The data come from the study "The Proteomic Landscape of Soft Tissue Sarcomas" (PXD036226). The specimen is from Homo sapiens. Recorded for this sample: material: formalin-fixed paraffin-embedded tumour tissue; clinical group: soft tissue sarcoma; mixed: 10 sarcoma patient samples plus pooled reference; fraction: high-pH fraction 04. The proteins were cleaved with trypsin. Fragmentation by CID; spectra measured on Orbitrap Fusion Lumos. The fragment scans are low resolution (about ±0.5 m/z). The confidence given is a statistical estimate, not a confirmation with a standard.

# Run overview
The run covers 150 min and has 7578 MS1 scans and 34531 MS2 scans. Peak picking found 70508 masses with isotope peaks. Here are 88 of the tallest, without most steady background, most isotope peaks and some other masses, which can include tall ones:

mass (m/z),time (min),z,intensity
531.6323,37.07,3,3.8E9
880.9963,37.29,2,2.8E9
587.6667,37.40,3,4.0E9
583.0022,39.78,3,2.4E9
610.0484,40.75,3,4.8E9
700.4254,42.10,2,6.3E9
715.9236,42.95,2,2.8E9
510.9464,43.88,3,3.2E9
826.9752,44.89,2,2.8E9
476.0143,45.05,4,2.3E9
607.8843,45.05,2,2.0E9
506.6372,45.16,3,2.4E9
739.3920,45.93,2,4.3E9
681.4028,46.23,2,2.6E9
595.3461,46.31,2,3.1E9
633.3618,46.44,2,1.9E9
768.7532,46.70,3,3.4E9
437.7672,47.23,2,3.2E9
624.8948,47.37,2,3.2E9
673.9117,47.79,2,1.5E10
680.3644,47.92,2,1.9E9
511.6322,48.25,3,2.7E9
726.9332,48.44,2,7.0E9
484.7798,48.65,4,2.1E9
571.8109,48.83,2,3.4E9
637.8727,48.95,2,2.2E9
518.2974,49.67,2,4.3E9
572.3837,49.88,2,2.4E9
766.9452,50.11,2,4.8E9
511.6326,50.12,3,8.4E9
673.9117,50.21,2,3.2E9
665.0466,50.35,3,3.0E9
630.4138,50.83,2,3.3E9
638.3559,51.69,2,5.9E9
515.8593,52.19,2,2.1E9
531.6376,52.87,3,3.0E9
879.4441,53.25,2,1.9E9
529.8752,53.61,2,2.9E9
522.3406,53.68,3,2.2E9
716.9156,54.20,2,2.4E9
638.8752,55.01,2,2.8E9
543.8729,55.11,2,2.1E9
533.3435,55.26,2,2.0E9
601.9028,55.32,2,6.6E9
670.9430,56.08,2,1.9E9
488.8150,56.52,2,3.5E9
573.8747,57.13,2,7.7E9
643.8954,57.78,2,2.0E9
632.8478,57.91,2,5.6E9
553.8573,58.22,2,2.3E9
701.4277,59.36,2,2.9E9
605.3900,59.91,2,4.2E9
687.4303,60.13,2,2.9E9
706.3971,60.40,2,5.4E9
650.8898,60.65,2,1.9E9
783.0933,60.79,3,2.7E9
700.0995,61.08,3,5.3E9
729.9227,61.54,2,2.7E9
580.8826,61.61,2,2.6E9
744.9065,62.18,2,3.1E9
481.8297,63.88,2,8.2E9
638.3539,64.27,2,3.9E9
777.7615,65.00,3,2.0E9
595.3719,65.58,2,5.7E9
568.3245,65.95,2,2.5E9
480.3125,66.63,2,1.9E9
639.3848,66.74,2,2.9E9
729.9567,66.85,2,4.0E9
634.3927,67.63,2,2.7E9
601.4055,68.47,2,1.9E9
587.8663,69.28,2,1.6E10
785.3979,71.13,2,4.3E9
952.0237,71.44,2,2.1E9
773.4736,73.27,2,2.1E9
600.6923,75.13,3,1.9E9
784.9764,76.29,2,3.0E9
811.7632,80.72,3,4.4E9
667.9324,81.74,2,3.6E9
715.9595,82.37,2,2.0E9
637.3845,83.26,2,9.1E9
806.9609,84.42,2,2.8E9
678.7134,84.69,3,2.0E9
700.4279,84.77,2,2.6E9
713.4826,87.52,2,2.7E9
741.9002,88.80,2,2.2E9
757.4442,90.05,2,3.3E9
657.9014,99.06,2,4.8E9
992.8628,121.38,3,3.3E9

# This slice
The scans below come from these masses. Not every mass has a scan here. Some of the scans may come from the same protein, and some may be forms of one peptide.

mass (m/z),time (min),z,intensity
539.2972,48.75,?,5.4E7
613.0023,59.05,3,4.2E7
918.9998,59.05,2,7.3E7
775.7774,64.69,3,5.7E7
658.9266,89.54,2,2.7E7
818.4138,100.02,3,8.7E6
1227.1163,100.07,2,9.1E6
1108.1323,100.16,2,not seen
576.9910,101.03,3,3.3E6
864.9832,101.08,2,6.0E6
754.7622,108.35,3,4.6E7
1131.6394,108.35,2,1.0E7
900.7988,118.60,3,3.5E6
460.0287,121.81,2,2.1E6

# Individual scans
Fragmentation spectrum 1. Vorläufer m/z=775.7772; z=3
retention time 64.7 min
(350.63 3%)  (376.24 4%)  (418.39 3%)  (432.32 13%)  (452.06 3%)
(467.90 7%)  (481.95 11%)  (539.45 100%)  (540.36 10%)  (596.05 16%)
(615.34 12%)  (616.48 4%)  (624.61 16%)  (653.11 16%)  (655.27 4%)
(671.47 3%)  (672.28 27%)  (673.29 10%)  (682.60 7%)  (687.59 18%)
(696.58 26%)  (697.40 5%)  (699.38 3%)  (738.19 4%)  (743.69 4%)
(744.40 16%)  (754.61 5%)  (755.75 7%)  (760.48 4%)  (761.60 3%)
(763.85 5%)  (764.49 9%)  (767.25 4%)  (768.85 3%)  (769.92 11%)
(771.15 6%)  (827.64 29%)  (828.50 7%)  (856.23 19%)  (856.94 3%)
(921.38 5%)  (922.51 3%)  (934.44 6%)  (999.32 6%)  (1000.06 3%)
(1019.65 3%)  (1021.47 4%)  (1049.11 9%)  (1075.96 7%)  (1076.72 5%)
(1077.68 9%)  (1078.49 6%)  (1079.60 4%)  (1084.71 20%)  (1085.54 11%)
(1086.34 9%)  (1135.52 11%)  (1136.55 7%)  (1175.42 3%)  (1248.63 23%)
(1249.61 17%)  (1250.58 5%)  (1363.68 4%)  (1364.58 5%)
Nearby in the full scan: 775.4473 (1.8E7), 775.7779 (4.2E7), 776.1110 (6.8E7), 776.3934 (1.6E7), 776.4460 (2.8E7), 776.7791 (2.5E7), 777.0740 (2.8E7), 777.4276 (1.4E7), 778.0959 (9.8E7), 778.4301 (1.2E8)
Plausible peptides: no reliable match

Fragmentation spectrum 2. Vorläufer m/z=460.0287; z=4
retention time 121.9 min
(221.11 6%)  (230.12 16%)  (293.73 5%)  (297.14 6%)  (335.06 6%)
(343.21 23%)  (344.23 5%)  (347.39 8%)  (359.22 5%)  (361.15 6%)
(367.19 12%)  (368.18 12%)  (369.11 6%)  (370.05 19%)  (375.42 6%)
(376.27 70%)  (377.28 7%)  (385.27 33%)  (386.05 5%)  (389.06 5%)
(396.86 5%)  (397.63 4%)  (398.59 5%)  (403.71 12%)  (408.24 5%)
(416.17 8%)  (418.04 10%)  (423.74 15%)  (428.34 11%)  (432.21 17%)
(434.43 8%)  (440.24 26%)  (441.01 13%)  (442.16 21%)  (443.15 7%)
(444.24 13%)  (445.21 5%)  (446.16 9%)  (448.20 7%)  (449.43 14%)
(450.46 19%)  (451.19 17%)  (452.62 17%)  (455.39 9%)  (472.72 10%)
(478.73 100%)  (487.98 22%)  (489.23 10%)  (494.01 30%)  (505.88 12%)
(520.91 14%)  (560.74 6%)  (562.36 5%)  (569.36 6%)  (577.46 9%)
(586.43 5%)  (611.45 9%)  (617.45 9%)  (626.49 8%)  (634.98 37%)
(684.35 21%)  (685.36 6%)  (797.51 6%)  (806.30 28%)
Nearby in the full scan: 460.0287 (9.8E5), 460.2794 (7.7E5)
Plausible peptides: unassigned

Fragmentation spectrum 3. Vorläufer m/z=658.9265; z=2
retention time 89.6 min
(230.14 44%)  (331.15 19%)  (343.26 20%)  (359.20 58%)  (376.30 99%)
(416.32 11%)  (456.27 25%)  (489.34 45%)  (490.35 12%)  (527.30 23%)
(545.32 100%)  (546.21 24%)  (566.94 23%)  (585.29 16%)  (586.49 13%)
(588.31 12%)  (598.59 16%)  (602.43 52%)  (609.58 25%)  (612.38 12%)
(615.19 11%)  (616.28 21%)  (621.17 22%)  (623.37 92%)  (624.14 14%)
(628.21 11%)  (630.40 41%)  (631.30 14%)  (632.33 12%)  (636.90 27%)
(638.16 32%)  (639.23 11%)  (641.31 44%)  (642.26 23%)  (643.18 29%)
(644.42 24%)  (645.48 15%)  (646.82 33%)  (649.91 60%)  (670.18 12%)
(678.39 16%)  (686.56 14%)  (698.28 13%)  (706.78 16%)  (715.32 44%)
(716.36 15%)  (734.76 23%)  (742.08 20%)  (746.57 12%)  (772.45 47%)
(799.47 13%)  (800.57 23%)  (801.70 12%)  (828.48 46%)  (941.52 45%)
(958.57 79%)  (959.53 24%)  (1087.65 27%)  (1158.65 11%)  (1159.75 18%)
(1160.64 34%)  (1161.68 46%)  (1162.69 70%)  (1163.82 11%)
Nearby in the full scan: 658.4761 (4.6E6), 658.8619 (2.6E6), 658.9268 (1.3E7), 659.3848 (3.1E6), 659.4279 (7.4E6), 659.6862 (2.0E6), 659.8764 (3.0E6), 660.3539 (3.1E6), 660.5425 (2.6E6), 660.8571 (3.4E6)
Plausible peptides: {"[TMT6plex]-EWLGLIK[TMT6plex]": 0.45, "[TMT6plex]-EWIGILK[TMT6plex]": 0.45}
These differ only by I and L, which have the same mass.
Protein: Extracellular sulfatase Sulf-1 (SULF1, Q8IWU6)
Matched peaks, assuming the first:
(230.14 44%)(?)  (331.15 19%)(a1)  (343.26 20%)(?)  (359.20 58%)(b1)  (376.30 99%)(y1)
(416.32 11%)(?)  (456.27 25%)(?)  (489.34 45%)(y2)  (490.35 12%)(y2 13C)  (527.30 23%)(b2-18)
(545.32 100%)(b2)  (546.21 24%)(b2 13C)  (566.94 23%)(?)  (585.29 16%)(?)  (586.49 13%)(?)
(588.31 12%)(?)  (598.59 16%)(?)  (602.43 52%)(y3)  (609.58 25%)(?)  (612.38 12%)(?)
(615.19 11%)(?)  (616.28 21%)(?)  (621.17 22%)(?)  (623.37 92%)(?)  (624.14 14%)(?)
(628.21 11%)(?)  (630.40 41%)(a3)  (631.30 14%)(?)  (632.33 12%)(?)  (636.90 27%)(?)
(638.16 32%)(?)  (639.23 11%)(?)  (641.31 44%)(?)  (642.26 23%)(?)  (643.18 29%)(?)
(644.42 24%)(?)  (645.48 15%)(?)  (646.82 33%)(?)  (649.91 60%)(precursor-18^2)  (670.18 12%)(?)
(678.39 16%)(?)  (686.56 14%)(?)  (698.28 13%)(?)  (706.78 16%)(?)  (715.32 44%)(b4)
(716.36 15%)(b4 13C)  (734.76 23%)(?)  (742.08 20%)(?)  (746.57 12%)(?)  (772.45 47%)(y5)
(799.47 13%)(?)  (800.57 23%)(?)  (801.70 12%)(?)  (828.48 46%)(b5)  (941.52 45%)(b6)
(958.57 79%)(y6)  (959.53 24%)(y6 13C)  (1087.65 27%)(?)  (1158.65 11%)(?)  (1159.75 18%)(?)
(1160.64 34%)(?)  (1161.68 46%)(?)  (1162.69 70%)(?)  (1163.82 11%)(?)

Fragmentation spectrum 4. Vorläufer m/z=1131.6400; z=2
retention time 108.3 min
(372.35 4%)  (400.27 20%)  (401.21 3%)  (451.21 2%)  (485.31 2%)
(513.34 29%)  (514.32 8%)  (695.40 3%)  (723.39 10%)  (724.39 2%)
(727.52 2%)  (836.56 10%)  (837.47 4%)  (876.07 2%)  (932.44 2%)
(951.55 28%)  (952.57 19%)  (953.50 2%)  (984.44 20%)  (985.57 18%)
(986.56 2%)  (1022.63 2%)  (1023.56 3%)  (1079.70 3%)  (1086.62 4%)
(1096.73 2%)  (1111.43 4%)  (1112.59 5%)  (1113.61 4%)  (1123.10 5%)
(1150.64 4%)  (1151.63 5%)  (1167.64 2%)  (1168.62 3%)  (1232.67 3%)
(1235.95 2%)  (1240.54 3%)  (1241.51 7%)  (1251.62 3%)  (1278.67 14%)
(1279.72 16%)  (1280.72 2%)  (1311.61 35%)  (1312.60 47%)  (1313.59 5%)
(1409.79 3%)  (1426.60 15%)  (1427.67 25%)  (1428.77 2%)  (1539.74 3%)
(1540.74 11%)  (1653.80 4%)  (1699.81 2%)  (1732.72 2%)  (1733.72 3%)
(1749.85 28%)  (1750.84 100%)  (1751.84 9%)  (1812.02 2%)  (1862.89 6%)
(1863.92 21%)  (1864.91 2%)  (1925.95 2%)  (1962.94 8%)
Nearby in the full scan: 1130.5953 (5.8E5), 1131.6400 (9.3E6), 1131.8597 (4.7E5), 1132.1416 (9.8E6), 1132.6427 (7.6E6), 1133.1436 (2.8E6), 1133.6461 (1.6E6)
Plausible peptides: {"[TMT6plex]-AVLPLLDAQQPC[Carbamidomethyl]YLLYR": 0.99}
Protein: Twinfilin-2 (TWF2, Q6IBS0)
Matched peaks:
(372.35 4%)(a2)  (400.27 20%)(b2)  (401.21 3%)(b2 13C)  (451.21 2%)(y3)  (485.31 2%)(a3)
(513.34 29%)(b3)  (514.32 8%)(b3 13C)  (695.40 3%)(a5)  (723.39 10%)(b5)  (724.39 2%)(b5 13C)
(727.52 2%)(y5)  (836.56 10%)(b6)  (837.47 4%)(b6 13C)  (876.07 2%)(?)  (932.44 2%)(?)
(951.55 28%)(b7)  (952.57 19%)(b7 13C)  (953.50 2%)(?)  (984.44 20%)(y7)  (985.57 18%)(?)
(986.56 2%)(?)  (1022.63 2%)(b8)  (1023.56 3%)(?)  (1079.70 3%)(?)  (1086.62 4%)(?)
(1096.73 2%)(?)  (1111.43 4%)(?)  (1112.59 5%)(y8)  (1113.61 4%)(y8 13C)  (1123.10 5%)(?)
(1150.64 4%)(b9)  (1151.63 5%)(?)  (1167.64 2%)(?)  (1168.62 3%)(?)  (1232.67 3%)(?)
(1235.95 2%)(?)  (1240.54 3%)(y9)  (1241.51 7%)(?)  (1251.62 3%)(?)  (1278.67 14%)(b10)
(1279.72 16%)(?)  (1280.72 2%)(?)  (1311.61 35%)(y10)  (1312.60 47%)(?)  (1313.59 5%)(?)
(1409.79 3%)(?)  (1426.60 15%)(y11)  (1427.67 25%)(?)  (1428.77 2%)(?)  (1539.74 3%)(y12)
(1540.74 11%)(?)  (1653.80 4%)(?)  (1699.81 2%)(?)  (1732.72 2%)(?)  (1733.72 3%)(?)
(1749.85 28%)(y14)  (1750.84 100%)(?)  (1751.84 9%)(?)  (1812.02 2%)(b14)  (1862.89 6%)(y15)
(1863.92 21%)(?)  (1864.91 2%)(?)  (1925.95 2%)(?)  (1962.94 8%)(?)

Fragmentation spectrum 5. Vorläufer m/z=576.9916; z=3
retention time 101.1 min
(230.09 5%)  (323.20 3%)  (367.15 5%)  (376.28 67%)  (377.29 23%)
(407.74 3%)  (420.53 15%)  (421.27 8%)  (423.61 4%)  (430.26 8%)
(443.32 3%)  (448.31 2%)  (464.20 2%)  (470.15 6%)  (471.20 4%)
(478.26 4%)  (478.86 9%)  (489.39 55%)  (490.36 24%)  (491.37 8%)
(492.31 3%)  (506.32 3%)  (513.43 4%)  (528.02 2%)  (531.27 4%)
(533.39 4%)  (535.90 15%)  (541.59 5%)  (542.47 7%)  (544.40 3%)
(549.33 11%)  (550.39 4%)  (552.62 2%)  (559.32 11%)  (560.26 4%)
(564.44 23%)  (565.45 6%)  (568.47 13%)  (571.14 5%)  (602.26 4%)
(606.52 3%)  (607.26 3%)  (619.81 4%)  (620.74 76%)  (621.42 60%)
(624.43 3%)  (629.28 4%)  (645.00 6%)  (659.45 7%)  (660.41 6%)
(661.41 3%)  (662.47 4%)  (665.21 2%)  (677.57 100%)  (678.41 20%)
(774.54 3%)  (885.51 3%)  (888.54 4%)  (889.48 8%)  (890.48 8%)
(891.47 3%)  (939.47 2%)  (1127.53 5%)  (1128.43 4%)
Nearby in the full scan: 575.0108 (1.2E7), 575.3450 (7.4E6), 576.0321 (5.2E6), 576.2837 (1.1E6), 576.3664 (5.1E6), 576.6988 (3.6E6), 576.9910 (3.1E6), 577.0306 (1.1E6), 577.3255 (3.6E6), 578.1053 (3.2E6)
Plausible peptides: {"[TMT6plex]-ASSFADMMGILK[TMT6plex]": 0.90}
Protein: Mitochondrial fission regulator 1-like (MTFR1L, Q9H019)
Matched peaks:
(230.09 5%)(?)  (323.20 3%)(?)  (367.15 5%)(?)  (376.28 67%)(y1)  (377.29 23%)(y1 13C)
(407.74 3%)(?)  (420.53 15%)(?)  (421.27 8%)(?)  (423.61 4%)(?)  (430.26 8%)(?)
(443.32 3%)(?)  (448.31 2%)(?)  (464.20 2%)(?)  (470.15 6%)(?)  (471.20 4%)(?)
(478.26 4%)(?)  (478.86 9%)(?)  (489.39 55%)(y2)  (490.36 24%)(y2 13C)  (491.37 8%)(?)
(492.31 3%)(?)  (506.32 3%)(?)  (513.43 4%)(?)  (528.02 2%)(?)  (531.27 4%)(?)
(533.39 4%)(?)  (535.90 15%)(b8^2)  (541.59 5%)(?)  (542.47 7%)(?)  (544.40 3%)(?)
(549.33 11%)(?)  (550.39 4%)(?)  (552.62 2%)(?)  (559.32 11%)(?)  (560.26 4%)(?)
(564.44 23%)(b9^2)  (565.45 6%)(?)  (568.47 13%)(?)  (571.14 5%)(?)  (602.26 4%)(?)
(606.52 3%)(?)  (607.26 3%)(?)  (619.81 4%)(?)  (620.74 76%)(b10^2)  (621.42 60%)(?)
(624.43 3%)(?)  (629.28 4%)(?)  (645.00 6%)(?)  (659.45 7%)(y4)  (660.41 6%)(?)
(661.41 3%)(?)  (662.47 4%)(?)  (665.21 2%)(?)  (677.57 100%)(b11^2)  (678.41 20%)(?)
(774.54 3%)(?)  (885.51 3%)(?)  (888.54 4%)(?)  (889.48 8%)(?)  (890.48 8%)(?)
(891.47 3%)(?)  (939.47 2%)(b7)  (1127.53 5%)(b9)  (1128.43 4%)(?)

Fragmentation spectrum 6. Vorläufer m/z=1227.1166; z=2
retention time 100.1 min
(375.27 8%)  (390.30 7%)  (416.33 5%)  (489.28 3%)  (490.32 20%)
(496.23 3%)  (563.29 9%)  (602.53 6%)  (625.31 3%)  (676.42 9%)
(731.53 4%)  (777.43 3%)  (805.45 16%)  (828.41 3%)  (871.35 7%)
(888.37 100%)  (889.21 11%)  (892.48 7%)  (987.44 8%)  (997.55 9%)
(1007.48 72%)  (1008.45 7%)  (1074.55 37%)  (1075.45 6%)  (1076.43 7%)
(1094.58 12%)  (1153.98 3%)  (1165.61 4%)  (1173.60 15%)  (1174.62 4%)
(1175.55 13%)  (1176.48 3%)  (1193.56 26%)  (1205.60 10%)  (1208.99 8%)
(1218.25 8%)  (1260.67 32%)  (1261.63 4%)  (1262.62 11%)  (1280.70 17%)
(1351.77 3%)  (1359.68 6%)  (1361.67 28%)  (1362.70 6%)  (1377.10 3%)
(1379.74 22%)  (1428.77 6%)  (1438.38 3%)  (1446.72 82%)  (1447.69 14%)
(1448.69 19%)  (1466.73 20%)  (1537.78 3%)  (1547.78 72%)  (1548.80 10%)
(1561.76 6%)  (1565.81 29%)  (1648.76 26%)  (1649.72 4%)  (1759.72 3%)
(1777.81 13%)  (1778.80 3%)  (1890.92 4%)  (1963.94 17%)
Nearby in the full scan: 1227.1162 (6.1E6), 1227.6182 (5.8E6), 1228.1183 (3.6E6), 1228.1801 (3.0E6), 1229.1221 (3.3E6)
Plausible peptides: {"[TMT6plex]-GEFLESDSVSVSVPWDDSLR": 0.99}
Protein: Nestin (NES, P48681)
Matched peaks:
(375.27 8%)(y3)  (390.30 7%)(?)  (416.33 5%)(b2)  (489.28 3%)(?)  (490.32 20%)(y4)
(496.23 3%)(?)  (563.29 9%)(b3)  (602.53 6%)(?)  (625.31 3%)(?)  (676.42 9%)(b4)
(731.53 4%)(?)  (777.43 3%)(a5)  (805.45 16%)(b5)  (828.41 3%)(?)  (871.35 7%)(y7-17)
(888.37 100%)(y7)  (889.21 11%)(y7 13C)  (892.48 7%)(b6)  (987.44 8%)(y8)  (997.55 9%)(?)
(1007.48 72%)(b7)  (1008.45 7%)(b7 13C)  (1074.55 37%)(y9)  (1075.45 6%)(y9 13C)  (1076.43 7%)(b8-18)
(1094.58 12%)(b8)  (1153.98 3%)(?)  (1165.61 4%)(a9)  (1173.60 15%)(y10)  (1174.62 4%)(y10 13C)
(1175.55 13%)(b9-18)  (1176.48 3%)(b9-18 13C)  (1193.56 26%)(b9)  (1205.60 10%)(?)  (1208.99 8%)(?)
(1218.25 8%)(precursor-18^2)  (1260.67 32%)(y11)  (1261.63 4%)(y11 13C)  (1262.62 11%)(b10-18)  (1280.70 17%)(b10)
(1351.77 3%)(a11)  (1359.68 6%)(y12)  (1361.67 28%)(b11-18)  (1362.70 6%)(?)  (1377.10 3%)(?)
(1379.74 22%)(b11)  (1428.77 6%)(y13-18)  (1438.38 3%)(?)  (1446.72 82%)(y13)  (1447.69 14%)(y13 13C)
(1448.69 19%)(b12-18)  (1466.73 20%)(b12)  (1537.78 3%)(a13)  (1547.78 72%)(b13-18)  (1548.80 10%)(b13-18 13C)
(1561.76 6%)(y14)  (1565.81 29%)(b13)  (1648.76 26%)(y15)  (1649.72 4%)(y15 13C)  (1759.72 3%)(y16-18)
(1777.81 13%)(y16)  (1778.80 3%)(y16 13C)  (1890.92 4%)(y17)  (1963.94 17%)(b16)

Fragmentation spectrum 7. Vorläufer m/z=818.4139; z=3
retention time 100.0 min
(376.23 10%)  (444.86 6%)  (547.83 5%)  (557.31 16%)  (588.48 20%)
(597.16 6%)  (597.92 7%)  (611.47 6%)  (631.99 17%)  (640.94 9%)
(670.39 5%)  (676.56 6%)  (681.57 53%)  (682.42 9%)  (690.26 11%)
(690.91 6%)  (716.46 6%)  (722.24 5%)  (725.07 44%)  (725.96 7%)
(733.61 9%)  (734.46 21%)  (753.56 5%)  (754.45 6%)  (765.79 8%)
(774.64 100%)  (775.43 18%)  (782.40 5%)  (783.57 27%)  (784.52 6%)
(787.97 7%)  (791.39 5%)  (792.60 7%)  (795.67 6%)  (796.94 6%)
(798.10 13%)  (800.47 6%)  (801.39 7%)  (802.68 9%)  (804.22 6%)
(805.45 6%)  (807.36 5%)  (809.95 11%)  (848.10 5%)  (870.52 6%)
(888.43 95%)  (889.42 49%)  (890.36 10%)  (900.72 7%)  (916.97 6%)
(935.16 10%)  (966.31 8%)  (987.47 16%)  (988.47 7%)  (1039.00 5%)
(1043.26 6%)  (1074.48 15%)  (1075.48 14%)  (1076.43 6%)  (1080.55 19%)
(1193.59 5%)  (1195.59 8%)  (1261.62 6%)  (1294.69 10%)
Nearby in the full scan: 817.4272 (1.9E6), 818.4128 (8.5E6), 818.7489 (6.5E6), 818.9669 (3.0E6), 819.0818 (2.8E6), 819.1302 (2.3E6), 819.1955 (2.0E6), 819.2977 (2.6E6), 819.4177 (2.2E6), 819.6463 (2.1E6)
The same neutral mass as scan 6, in a different charge state and at about the same time. Shared peaks include scan 6's b4, b9, y7, y8 and y9.
Plausible peptides: {"[TMT6plex]-GEFLESDSVSVSVPWDDSLR": 0.90}
Protein: Nestin (NES, P48681)
Matched peaks:
(376.23 10%)(?)  (444.86 6%)(y7^2)  (547.83 5%)(?)  (557.31 16%)(?)  (588.48 20%)(?)
(597.16 6%)(?)  (597.92 7%)(?)  (611.47 6%)(?)  (631.99 17%)(b10-18^2)  (640.94 9%)(b10^2)
(670.39 5%)(?)  (676.56 6%)(b4)  (681.57 53%)(b11-18^2)  (682.42 9%)(?)  (690.26 11%)(b11^2)
(690.91 6%)(?)  (716.46 6%)(?)  (722.24 5%)(?)  (725.07 44%)(b12-18^2)  (725.96 7%)(?)
(733.61 9%)(?)  (734.46 21%)(?)  (753.56 5%)(?)  (754.45 6%)(?)  (765.79 8%)(?)
(774.64 100%)(b13-18^2)  (775.43 18%)(?)  (782.40 5%)(?)  (783.57 27%)(b13^2)  (784.52 6%)(?)
(787.97 7%)(?)  (791.39 5%)(y6)  (792.60 7%)(?)  (795.67 6%)(?)  (796.94 6%)(?)
(798.10 13%)(?)  (800.47 6%)(?)  (801.39 7%)(?)  (802.68 9%)(?)  (804.22 6%)(?)
(805.45 6%)(?)  (807.36 5%)(?)  (809.95 11%)(?)  (848.10 5%)(?)  (870.52 6%)(?)
(888.43 95%)(y7)  (889.42 49%)(?)  (890.36 10%)(?)  (900.72 7%)(?)  (916.97 6%)(?)
(935.16 10%)(?)  (966.31 8%)(?)  (987.47 16%)(y8)  (988.47 7%)(y8 13C)  (1039.00 5%)(?)
(1043.26 6%)(?)  (1074.48 15%)(y9)  (1075.48 14%)(?)  (1076.43 6%)(?)  (1080.55 19%)(?)
(1193.59 5%)(b9)  (1195.59 8%)(?)  (1261.62 6%)(?)  (1294.69 10%)(?)

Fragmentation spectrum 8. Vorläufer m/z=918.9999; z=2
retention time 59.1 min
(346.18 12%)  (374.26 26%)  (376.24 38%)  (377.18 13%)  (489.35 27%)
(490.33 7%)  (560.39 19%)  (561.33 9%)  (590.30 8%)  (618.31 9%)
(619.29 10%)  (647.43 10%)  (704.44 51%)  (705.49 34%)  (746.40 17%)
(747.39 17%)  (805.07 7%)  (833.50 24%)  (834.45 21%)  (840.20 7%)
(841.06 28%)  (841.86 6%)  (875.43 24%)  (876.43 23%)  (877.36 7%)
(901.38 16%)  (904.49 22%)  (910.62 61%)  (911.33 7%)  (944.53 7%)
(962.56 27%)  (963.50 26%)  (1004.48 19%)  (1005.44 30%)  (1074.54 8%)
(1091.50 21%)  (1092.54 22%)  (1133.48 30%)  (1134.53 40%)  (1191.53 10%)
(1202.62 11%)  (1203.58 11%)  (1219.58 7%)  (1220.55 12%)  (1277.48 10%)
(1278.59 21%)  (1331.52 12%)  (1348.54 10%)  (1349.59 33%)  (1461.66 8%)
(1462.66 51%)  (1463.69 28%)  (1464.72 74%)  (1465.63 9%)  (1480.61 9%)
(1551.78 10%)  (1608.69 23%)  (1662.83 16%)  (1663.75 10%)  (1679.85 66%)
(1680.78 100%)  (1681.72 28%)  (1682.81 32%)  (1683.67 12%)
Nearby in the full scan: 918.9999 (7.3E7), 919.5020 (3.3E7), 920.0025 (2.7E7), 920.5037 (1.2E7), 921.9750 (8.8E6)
Plausible peptides: {"[TMT6plex]-GSPFQEEEGSALK[TMT6plex]": 0.99}
Protein: Nestin (NES, P48681)
Matched peaks:
(346.18 12%)(a2)  (374.26 26%)(b2)  (376.24 38%)(y1)  (377.18 13%)(y1 13C)  (489.35 27%)(y2)
(490.33 7%)(y2 13C)  (560.39 19%)(y3)  (561.33 9%)(y3 13C)  (590.30 8%)(a4)  (618.31 9%)(b4)
(619.29 10%)(?)  (647.43 10%)(y4)  (704.44 51%)(y5)  (705.49 34%)(?)  (746.40 17%)(b5)
(747.39 17%)(?)  (805.07 7%)(?)  (833.50 24%)(y6)  (834.45 21%)(?)  (840.20 7%)(?)
(841.06 28%)(?)  (841.86 6%)(?)  (875.43 24%)(b6)  (876.43 23%)(?)  (877.36 7%)(?)
(901.38 16%)(?)  (904.49 22%)(?)  (910.62 61%)(?)  (911.33 7%)(?)  (944.53 7%)(y7-18)
(962.56 27%)(y7)  (963.50 26%)(?)  (1004.48 19%)(b7)  (1005.44 30%)(?)  (1074.54 8%)(y8-17)
(1091.50 21%)(y8)  (1092.54 22%)(?)  (1133.48 30%)(b8)  (1134.53 40%)(?)  (1191.53 10%)(?)
(1202.62 11%)(y9-17)  (1203.58 11%)(?)  (1219.58 7%)(y9)  (1220.55 12%)(?)  (1277.48 10%)(b10)
(1278.59 21%)(?)  (1331.52 12%)(b11-17)  (1348.54 10%)(b11)  (1349.59 33%)(?)  (1461.66 8%)(b12)
(1462.66 51%)(?)  (1463.69 28%)(?)  (1464.72 74%)(?)  (1465.63 9%)(?)  (1480.61 9%)(?)
(1551.78 10%)(?)  (1608.69 23%)(?)  (1662.83 16%)(?)  (1663.75 10%)(?)  (1679.85 66%)(?)
(1680.78 100%)(?)  (1681.72 28%)(?)  (1682.81 32%)(?)  (1683.67 12%)(?)

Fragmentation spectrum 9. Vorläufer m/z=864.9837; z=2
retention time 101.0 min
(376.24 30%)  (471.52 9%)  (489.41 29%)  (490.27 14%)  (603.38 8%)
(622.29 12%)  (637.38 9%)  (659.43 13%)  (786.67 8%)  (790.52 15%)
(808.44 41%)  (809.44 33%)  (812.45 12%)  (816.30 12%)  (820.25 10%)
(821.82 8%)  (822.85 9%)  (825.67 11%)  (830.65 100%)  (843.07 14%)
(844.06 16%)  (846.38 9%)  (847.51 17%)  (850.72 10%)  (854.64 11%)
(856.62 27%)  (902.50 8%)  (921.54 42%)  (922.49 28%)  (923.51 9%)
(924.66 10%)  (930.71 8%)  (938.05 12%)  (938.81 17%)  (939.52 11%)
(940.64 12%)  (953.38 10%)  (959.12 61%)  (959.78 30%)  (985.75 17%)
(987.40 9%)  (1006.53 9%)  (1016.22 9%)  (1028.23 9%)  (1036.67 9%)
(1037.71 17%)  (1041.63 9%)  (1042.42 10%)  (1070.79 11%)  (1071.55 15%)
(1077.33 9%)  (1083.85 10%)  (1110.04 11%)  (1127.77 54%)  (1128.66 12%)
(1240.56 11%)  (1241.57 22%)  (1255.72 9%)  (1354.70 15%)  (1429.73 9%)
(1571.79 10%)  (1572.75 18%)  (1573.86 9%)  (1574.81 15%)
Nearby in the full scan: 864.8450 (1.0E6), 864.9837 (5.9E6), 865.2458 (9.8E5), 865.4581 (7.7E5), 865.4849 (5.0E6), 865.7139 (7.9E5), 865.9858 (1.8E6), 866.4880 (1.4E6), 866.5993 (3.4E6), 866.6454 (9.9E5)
Same neutral mass as scan 5, at another charge and at about the same time. The peaks in common include that scan's b7, y1, y2 and y4.
Plausible peptides: {"[TMT6plex]-ASSFADMMGILK[TMT6plex]": 0.99}
Protein: Mitochondrial fission regulator 1-like (MTFR1L, Q9H019)
Matched peaks:
(376.24 30%)(y1)  (471.52 9%)(?)  (489.41 29%)(y2)  (490.27 14%)(?)  (603.38 8%)(?)
(622.29 12%)(b4)  (637.38 9%)(?)  (659.43 13%)(y4)  (786.67 8%)(?)  (790.52 15%)(y5)
(808.44 41%)(b6)  (809.44 33%)(?)  (812.45 12%)(?)  (816.30 12%)(?)  (820.25 10%)(?)
(821.82 8%)(?)  (822.85 9%)(?)  (825.67 11%)(?)  (830.65 100%)(?)  (843.07 14%)(?)
(844.06 16%)(?)  (846.38 9%)(?)  (847.51 17%)(?)  (850.72 10%)(?)  (854.64 11%)(?)
(856.62 27%)(?)  (902.50 8%)(?)  (921.54 42%)(y6)  (922.49 28%)(y6 13C)  (923.51 9%)(?)
(924.66 10%)(?)  (930.71 8%)(?)  (938.05 12%)(?)  (938.81 17%)(?)  (939.52 11%)(b7)
(940.64 12%)(?)  (953.38 10%)(?)  (959.12 61%)(?)  (959.78 30%)(?)  (985.75 17%)(?)
(987.40 9%)(?)  (1006.53 9%)(?)  (1016.22 9%)(?)  (1028.23 9%)(?)  (1036.67 9%)(y7)
(1037.71 17%)(?)  (1041.63 9%)(?)  (1042.42 10%)(?)  (1070.79 11%)(?)  (1071.55 15%)(?)
(1077.33 9%)(?)  (1083.85 10%)(?)  (1110.04 11%)(?)  (1127.77 54%)(?)  (1128.66 12%)(?)
(1240.56 11%)(b10)  (1241.57 22%)(?)  (1255.72 9%)(?)  (1354.70 15%)(?)  (1429.73 9%)(?)
(1571.79 10%)(?)  (1572.75 18%)(?)  (1573.86 9%)(?)  (1574.81 15%)(?)

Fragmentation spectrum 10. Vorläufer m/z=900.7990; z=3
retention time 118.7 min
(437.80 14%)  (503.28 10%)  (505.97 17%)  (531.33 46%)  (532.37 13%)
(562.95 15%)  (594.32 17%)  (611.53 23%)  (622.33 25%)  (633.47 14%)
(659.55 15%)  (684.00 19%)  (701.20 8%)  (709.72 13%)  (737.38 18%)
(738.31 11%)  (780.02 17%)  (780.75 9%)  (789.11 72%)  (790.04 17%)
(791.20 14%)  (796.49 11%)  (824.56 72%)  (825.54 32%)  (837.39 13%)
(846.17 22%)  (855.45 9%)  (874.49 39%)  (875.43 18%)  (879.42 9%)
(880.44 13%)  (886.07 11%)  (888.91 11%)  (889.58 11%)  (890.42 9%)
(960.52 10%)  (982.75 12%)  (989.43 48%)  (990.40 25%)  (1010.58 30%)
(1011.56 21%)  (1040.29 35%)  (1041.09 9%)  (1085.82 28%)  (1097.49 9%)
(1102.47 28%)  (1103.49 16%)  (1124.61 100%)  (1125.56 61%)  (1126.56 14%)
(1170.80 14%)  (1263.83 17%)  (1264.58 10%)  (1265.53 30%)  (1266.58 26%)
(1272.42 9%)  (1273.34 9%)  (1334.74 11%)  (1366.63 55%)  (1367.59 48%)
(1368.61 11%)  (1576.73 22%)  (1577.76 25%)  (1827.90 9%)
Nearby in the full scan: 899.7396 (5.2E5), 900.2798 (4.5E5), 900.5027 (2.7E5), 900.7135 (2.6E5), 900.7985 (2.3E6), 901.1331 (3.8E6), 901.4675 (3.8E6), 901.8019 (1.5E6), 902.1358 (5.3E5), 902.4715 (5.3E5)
Plausible peptides: {"[TMT6plex]-GPFPPVWNPITYLDHN[Deamidated]NFWR": 0.98}
Protein: Amine oxidase [flavin-containing] B (MAOB, P27338)
Matched peaks:
(437.80 14%)(y6^2)  (503.28 10%)(a3)  (505.97 17%)(b7^2)  (531.33 46%)(b3)  (532.37 13%)(b3 13C)
(562.95 15%)(b8^2)  (594.32 17%)(?)  (611.53 23%)(b9^2)  (622.33 25%)(y4)  (633.47 14%)(y9^2)
(659.55 15%)(?)  (684.00 19%)(y10^2)  (701.20 8%)(?)  (709.72 13%)(?)  (737.38 18%)(y5)
(738.31 11%)(y5 13C)  (780.02 17%)(y12-18^2)  (780.75 9%)(?)  (789.11 72%)(y12^2)  (790.04 17%)(?)
(791.20 14%)(?)  (796.49 11%)(a6)  (824.56 72%)(b6)  (825.54 32%)(b6 13C)  (837.39 13%)(?)
(846.17 22%)(y13^2)  (855.45 9%)(?)  (874.49 39%)(y6)  (875.43 18%)(y6 13C)  (879.42 9%)(?)
(880.44 13%)(?)  (886.07 11%)(?)  (888.91 11%)(?)  (889.58 11%)(?)  (890.42 9%)(?)
(960.52 10%)(?)  (982.75 12%)(b15^2)  (989.43 48%)(y7)  (990.40 25%)(y7 13C)  (1010.58 30%)(b7)
(1011.56 21%)(b7 13C)  (1040.29 35%)(b16^2)  (1041.09 9%)(?)  (1085.82 28%)(y17^2)  (1097.49 9%)(b17^2)
(1102.47 28%)(y8)  (1103.49 16%)(y8 13C)  (1124.61 100%)(b8)  (1125.56 61%)(b8 13C)  (1126.56 14%)(?)
(1170.80 14%)(b18^2)  (1263.83 17%)(b19^2)  (1264.58 10%)(?)  (1265.53 30%)(y9)  (1266.58 26%)(y9 13C)
(1272.42 9%)(?)  (1273.34 9%)(?)  (1334.74 11%)(b10)  (1366.63 55%)(y10)  (1367.59 48%)(y10 13C)
(1368.61 11%)(?)  (1576.73 22%)(y12)  (1577.76 25%)(y12 13C)  (1827.90 9%)(?)

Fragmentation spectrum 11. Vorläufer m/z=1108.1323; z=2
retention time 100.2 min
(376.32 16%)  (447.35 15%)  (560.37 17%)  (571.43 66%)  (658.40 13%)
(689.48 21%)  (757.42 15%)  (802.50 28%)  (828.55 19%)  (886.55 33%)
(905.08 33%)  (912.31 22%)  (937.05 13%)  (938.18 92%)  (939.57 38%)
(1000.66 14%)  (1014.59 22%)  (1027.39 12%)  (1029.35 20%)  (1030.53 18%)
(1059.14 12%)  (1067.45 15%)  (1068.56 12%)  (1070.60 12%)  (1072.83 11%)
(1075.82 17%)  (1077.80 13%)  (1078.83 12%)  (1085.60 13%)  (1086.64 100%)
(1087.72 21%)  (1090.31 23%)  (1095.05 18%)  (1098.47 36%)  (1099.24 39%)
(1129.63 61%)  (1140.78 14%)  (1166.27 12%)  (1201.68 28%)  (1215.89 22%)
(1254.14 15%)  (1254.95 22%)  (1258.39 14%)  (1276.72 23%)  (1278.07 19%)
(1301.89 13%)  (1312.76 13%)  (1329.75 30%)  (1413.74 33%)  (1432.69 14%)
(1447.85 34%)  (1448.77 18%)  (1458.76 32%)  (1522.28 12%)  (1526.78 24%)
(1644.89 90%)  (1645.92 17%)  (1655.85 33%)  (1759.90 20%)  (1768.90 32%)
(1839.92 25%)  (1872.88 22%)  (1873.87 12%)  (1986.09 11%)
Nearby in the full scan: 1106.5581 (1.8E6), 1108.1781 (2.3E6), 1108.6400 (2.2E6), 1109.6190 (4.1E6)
Plausible peptides: {"[TMT6plex]-LLDSVEQDFHLEIAK[TMT6plex]": 0.99}
Protein: Twinfilin-2 (TWF2, Q6IBS0)
Matched peaks:
(376.32 16%)(y1)  (447.35 15%)(y2)  (560.37 17%)(y3)  (571.43 66%)(b3)  (658.40 13%)(b4)
(689.48 21%)(y4)  (757.42 15%)(b5)  (802.50 28%)(y5)  (828.55 19%)(b12^2)  (886.55 33%)(b6)
(905.08 33%)(?)  (912.31 22%)(?)  (937.05 13%)(y14^2)  (938.18 92%)(?)  (939.57 38%)(y6)
(1000.66 14%)(?)  (1014.59 22%)(b7)  (1027.39 12%)(?)  (1029.35 20%)(?)  (1030.53 18%)(?)
(1059.14 12%)(?)  (1067.45 15%)(?)  (1068.56 12%)(?)  (1070.60 12%)(?)  (1072.83 11%)(?)
(1075.82 17%)(?)  (1077.80 13%)(?)  (1078.83 12%)(?)  (1085.60 13%)(?)  (1086.64 100%)(y7)
(1087.72 21%)(y7 13C)  (1090.31 23%)(?)  (1095.05 18%)(?)  (1098.47 36%)(?)  (1099.24 39%)(precursor-18^2)
(1129.63 61%)(b8)  (1140.78 14%)(?)  (1166.27 12%)(?)  (1201.68 28%)(y8)  (1215.89 22%)(?)
(1254.14 15%)(?)  (1254.95 22%)(?)  (1258.39 14%)(?)  (1276.72 23%)(b9)  (1278.07 19%)(?)
(1301.89 13%)(?)  (1312.76 13%)(y9-17)  (1329.75 30%)(y9)  (1413.74 33%)(b10)  (1432.69 14%)(?)
(1447.85 34%)(?)  (1448.77 18%)(?)  (1458.76 32%)(y10)  (1522.28 12%)(?)  (1526.78 24%)(b11)
(1644.89 90%)(y12)  (1645.92 17%)(y12 13C)  (1655.85 33%)(b12)  (1759.90 20%)(y13)  (1768.90 32%)(b13)
(1839.92 25%)(b14)  (1872.88 22%)(y14)  (1873.87 12%)(y14 13C)  (1986.09 11%)(?)

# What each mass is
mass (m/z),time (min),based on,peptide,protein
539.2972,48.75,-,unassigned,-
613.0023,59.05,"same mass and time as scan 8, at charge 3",[TMT6plex]-GSPFQEEEGSALK[TMT6plex],NES
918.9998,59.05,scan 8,[TMT6plex]-GSPFQEEEGSALK[TMT6plex],NES
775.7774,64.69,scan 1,unassigned,-
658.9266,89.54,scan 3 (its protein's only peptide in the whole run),[TMT6plex]-EWLGLIK[TMT6plex] (I or L uncertain),SULF1 (rests on one peptide)
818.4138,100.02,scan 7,[TMT6plex]-GEFLESDSVSVSVPWDDSLR,NES
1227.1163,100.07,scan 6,[TMT6plex]-GEFLESDSVSVSVPWDDSLR,NES
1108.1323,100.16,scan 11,[TMT6plex]-LLDSVEQDFHLEIAK[TMT6plex],TWF2
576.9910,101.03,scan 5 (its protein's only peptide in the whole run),[TMT6plex]-ASSFADMMGILK[TMT6plex],MTFR1L (rests on one peptide)
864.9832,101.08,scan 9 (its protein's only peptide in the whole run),[TMT6plex]-ASSFADMMGILK[TMT6plex],MTFR1L (rests on one peptide)
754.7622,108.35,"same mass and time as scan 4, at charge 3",[TMT6plex]-AVLPLLDAQQPC[Carbamidomethyl]YLLYR,TWF2
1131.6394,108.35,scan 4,[TMT6plex]-AVLPLLDAQQPC[Carbamidomethyl]YLLYR,TWF2
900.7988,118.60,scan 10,[TMT6plex]-GPFPPVWNPITYLDHN[Deamidated]NFWR,MAOB
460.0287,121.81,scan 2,unassigned,-

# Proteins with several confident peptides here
- Scans 4 and 11: 2 peptides of Twinfilin-2 (TWF2, Q6IBS0). These scans cover residues 56-72 and 279-293 of its 349 residues.
- Scans 6, 7 and 8: 2 peptides of Nestin (NES, P48681). These scans cover residues 1455-1474 and 1576-1588 of its 1621 residues.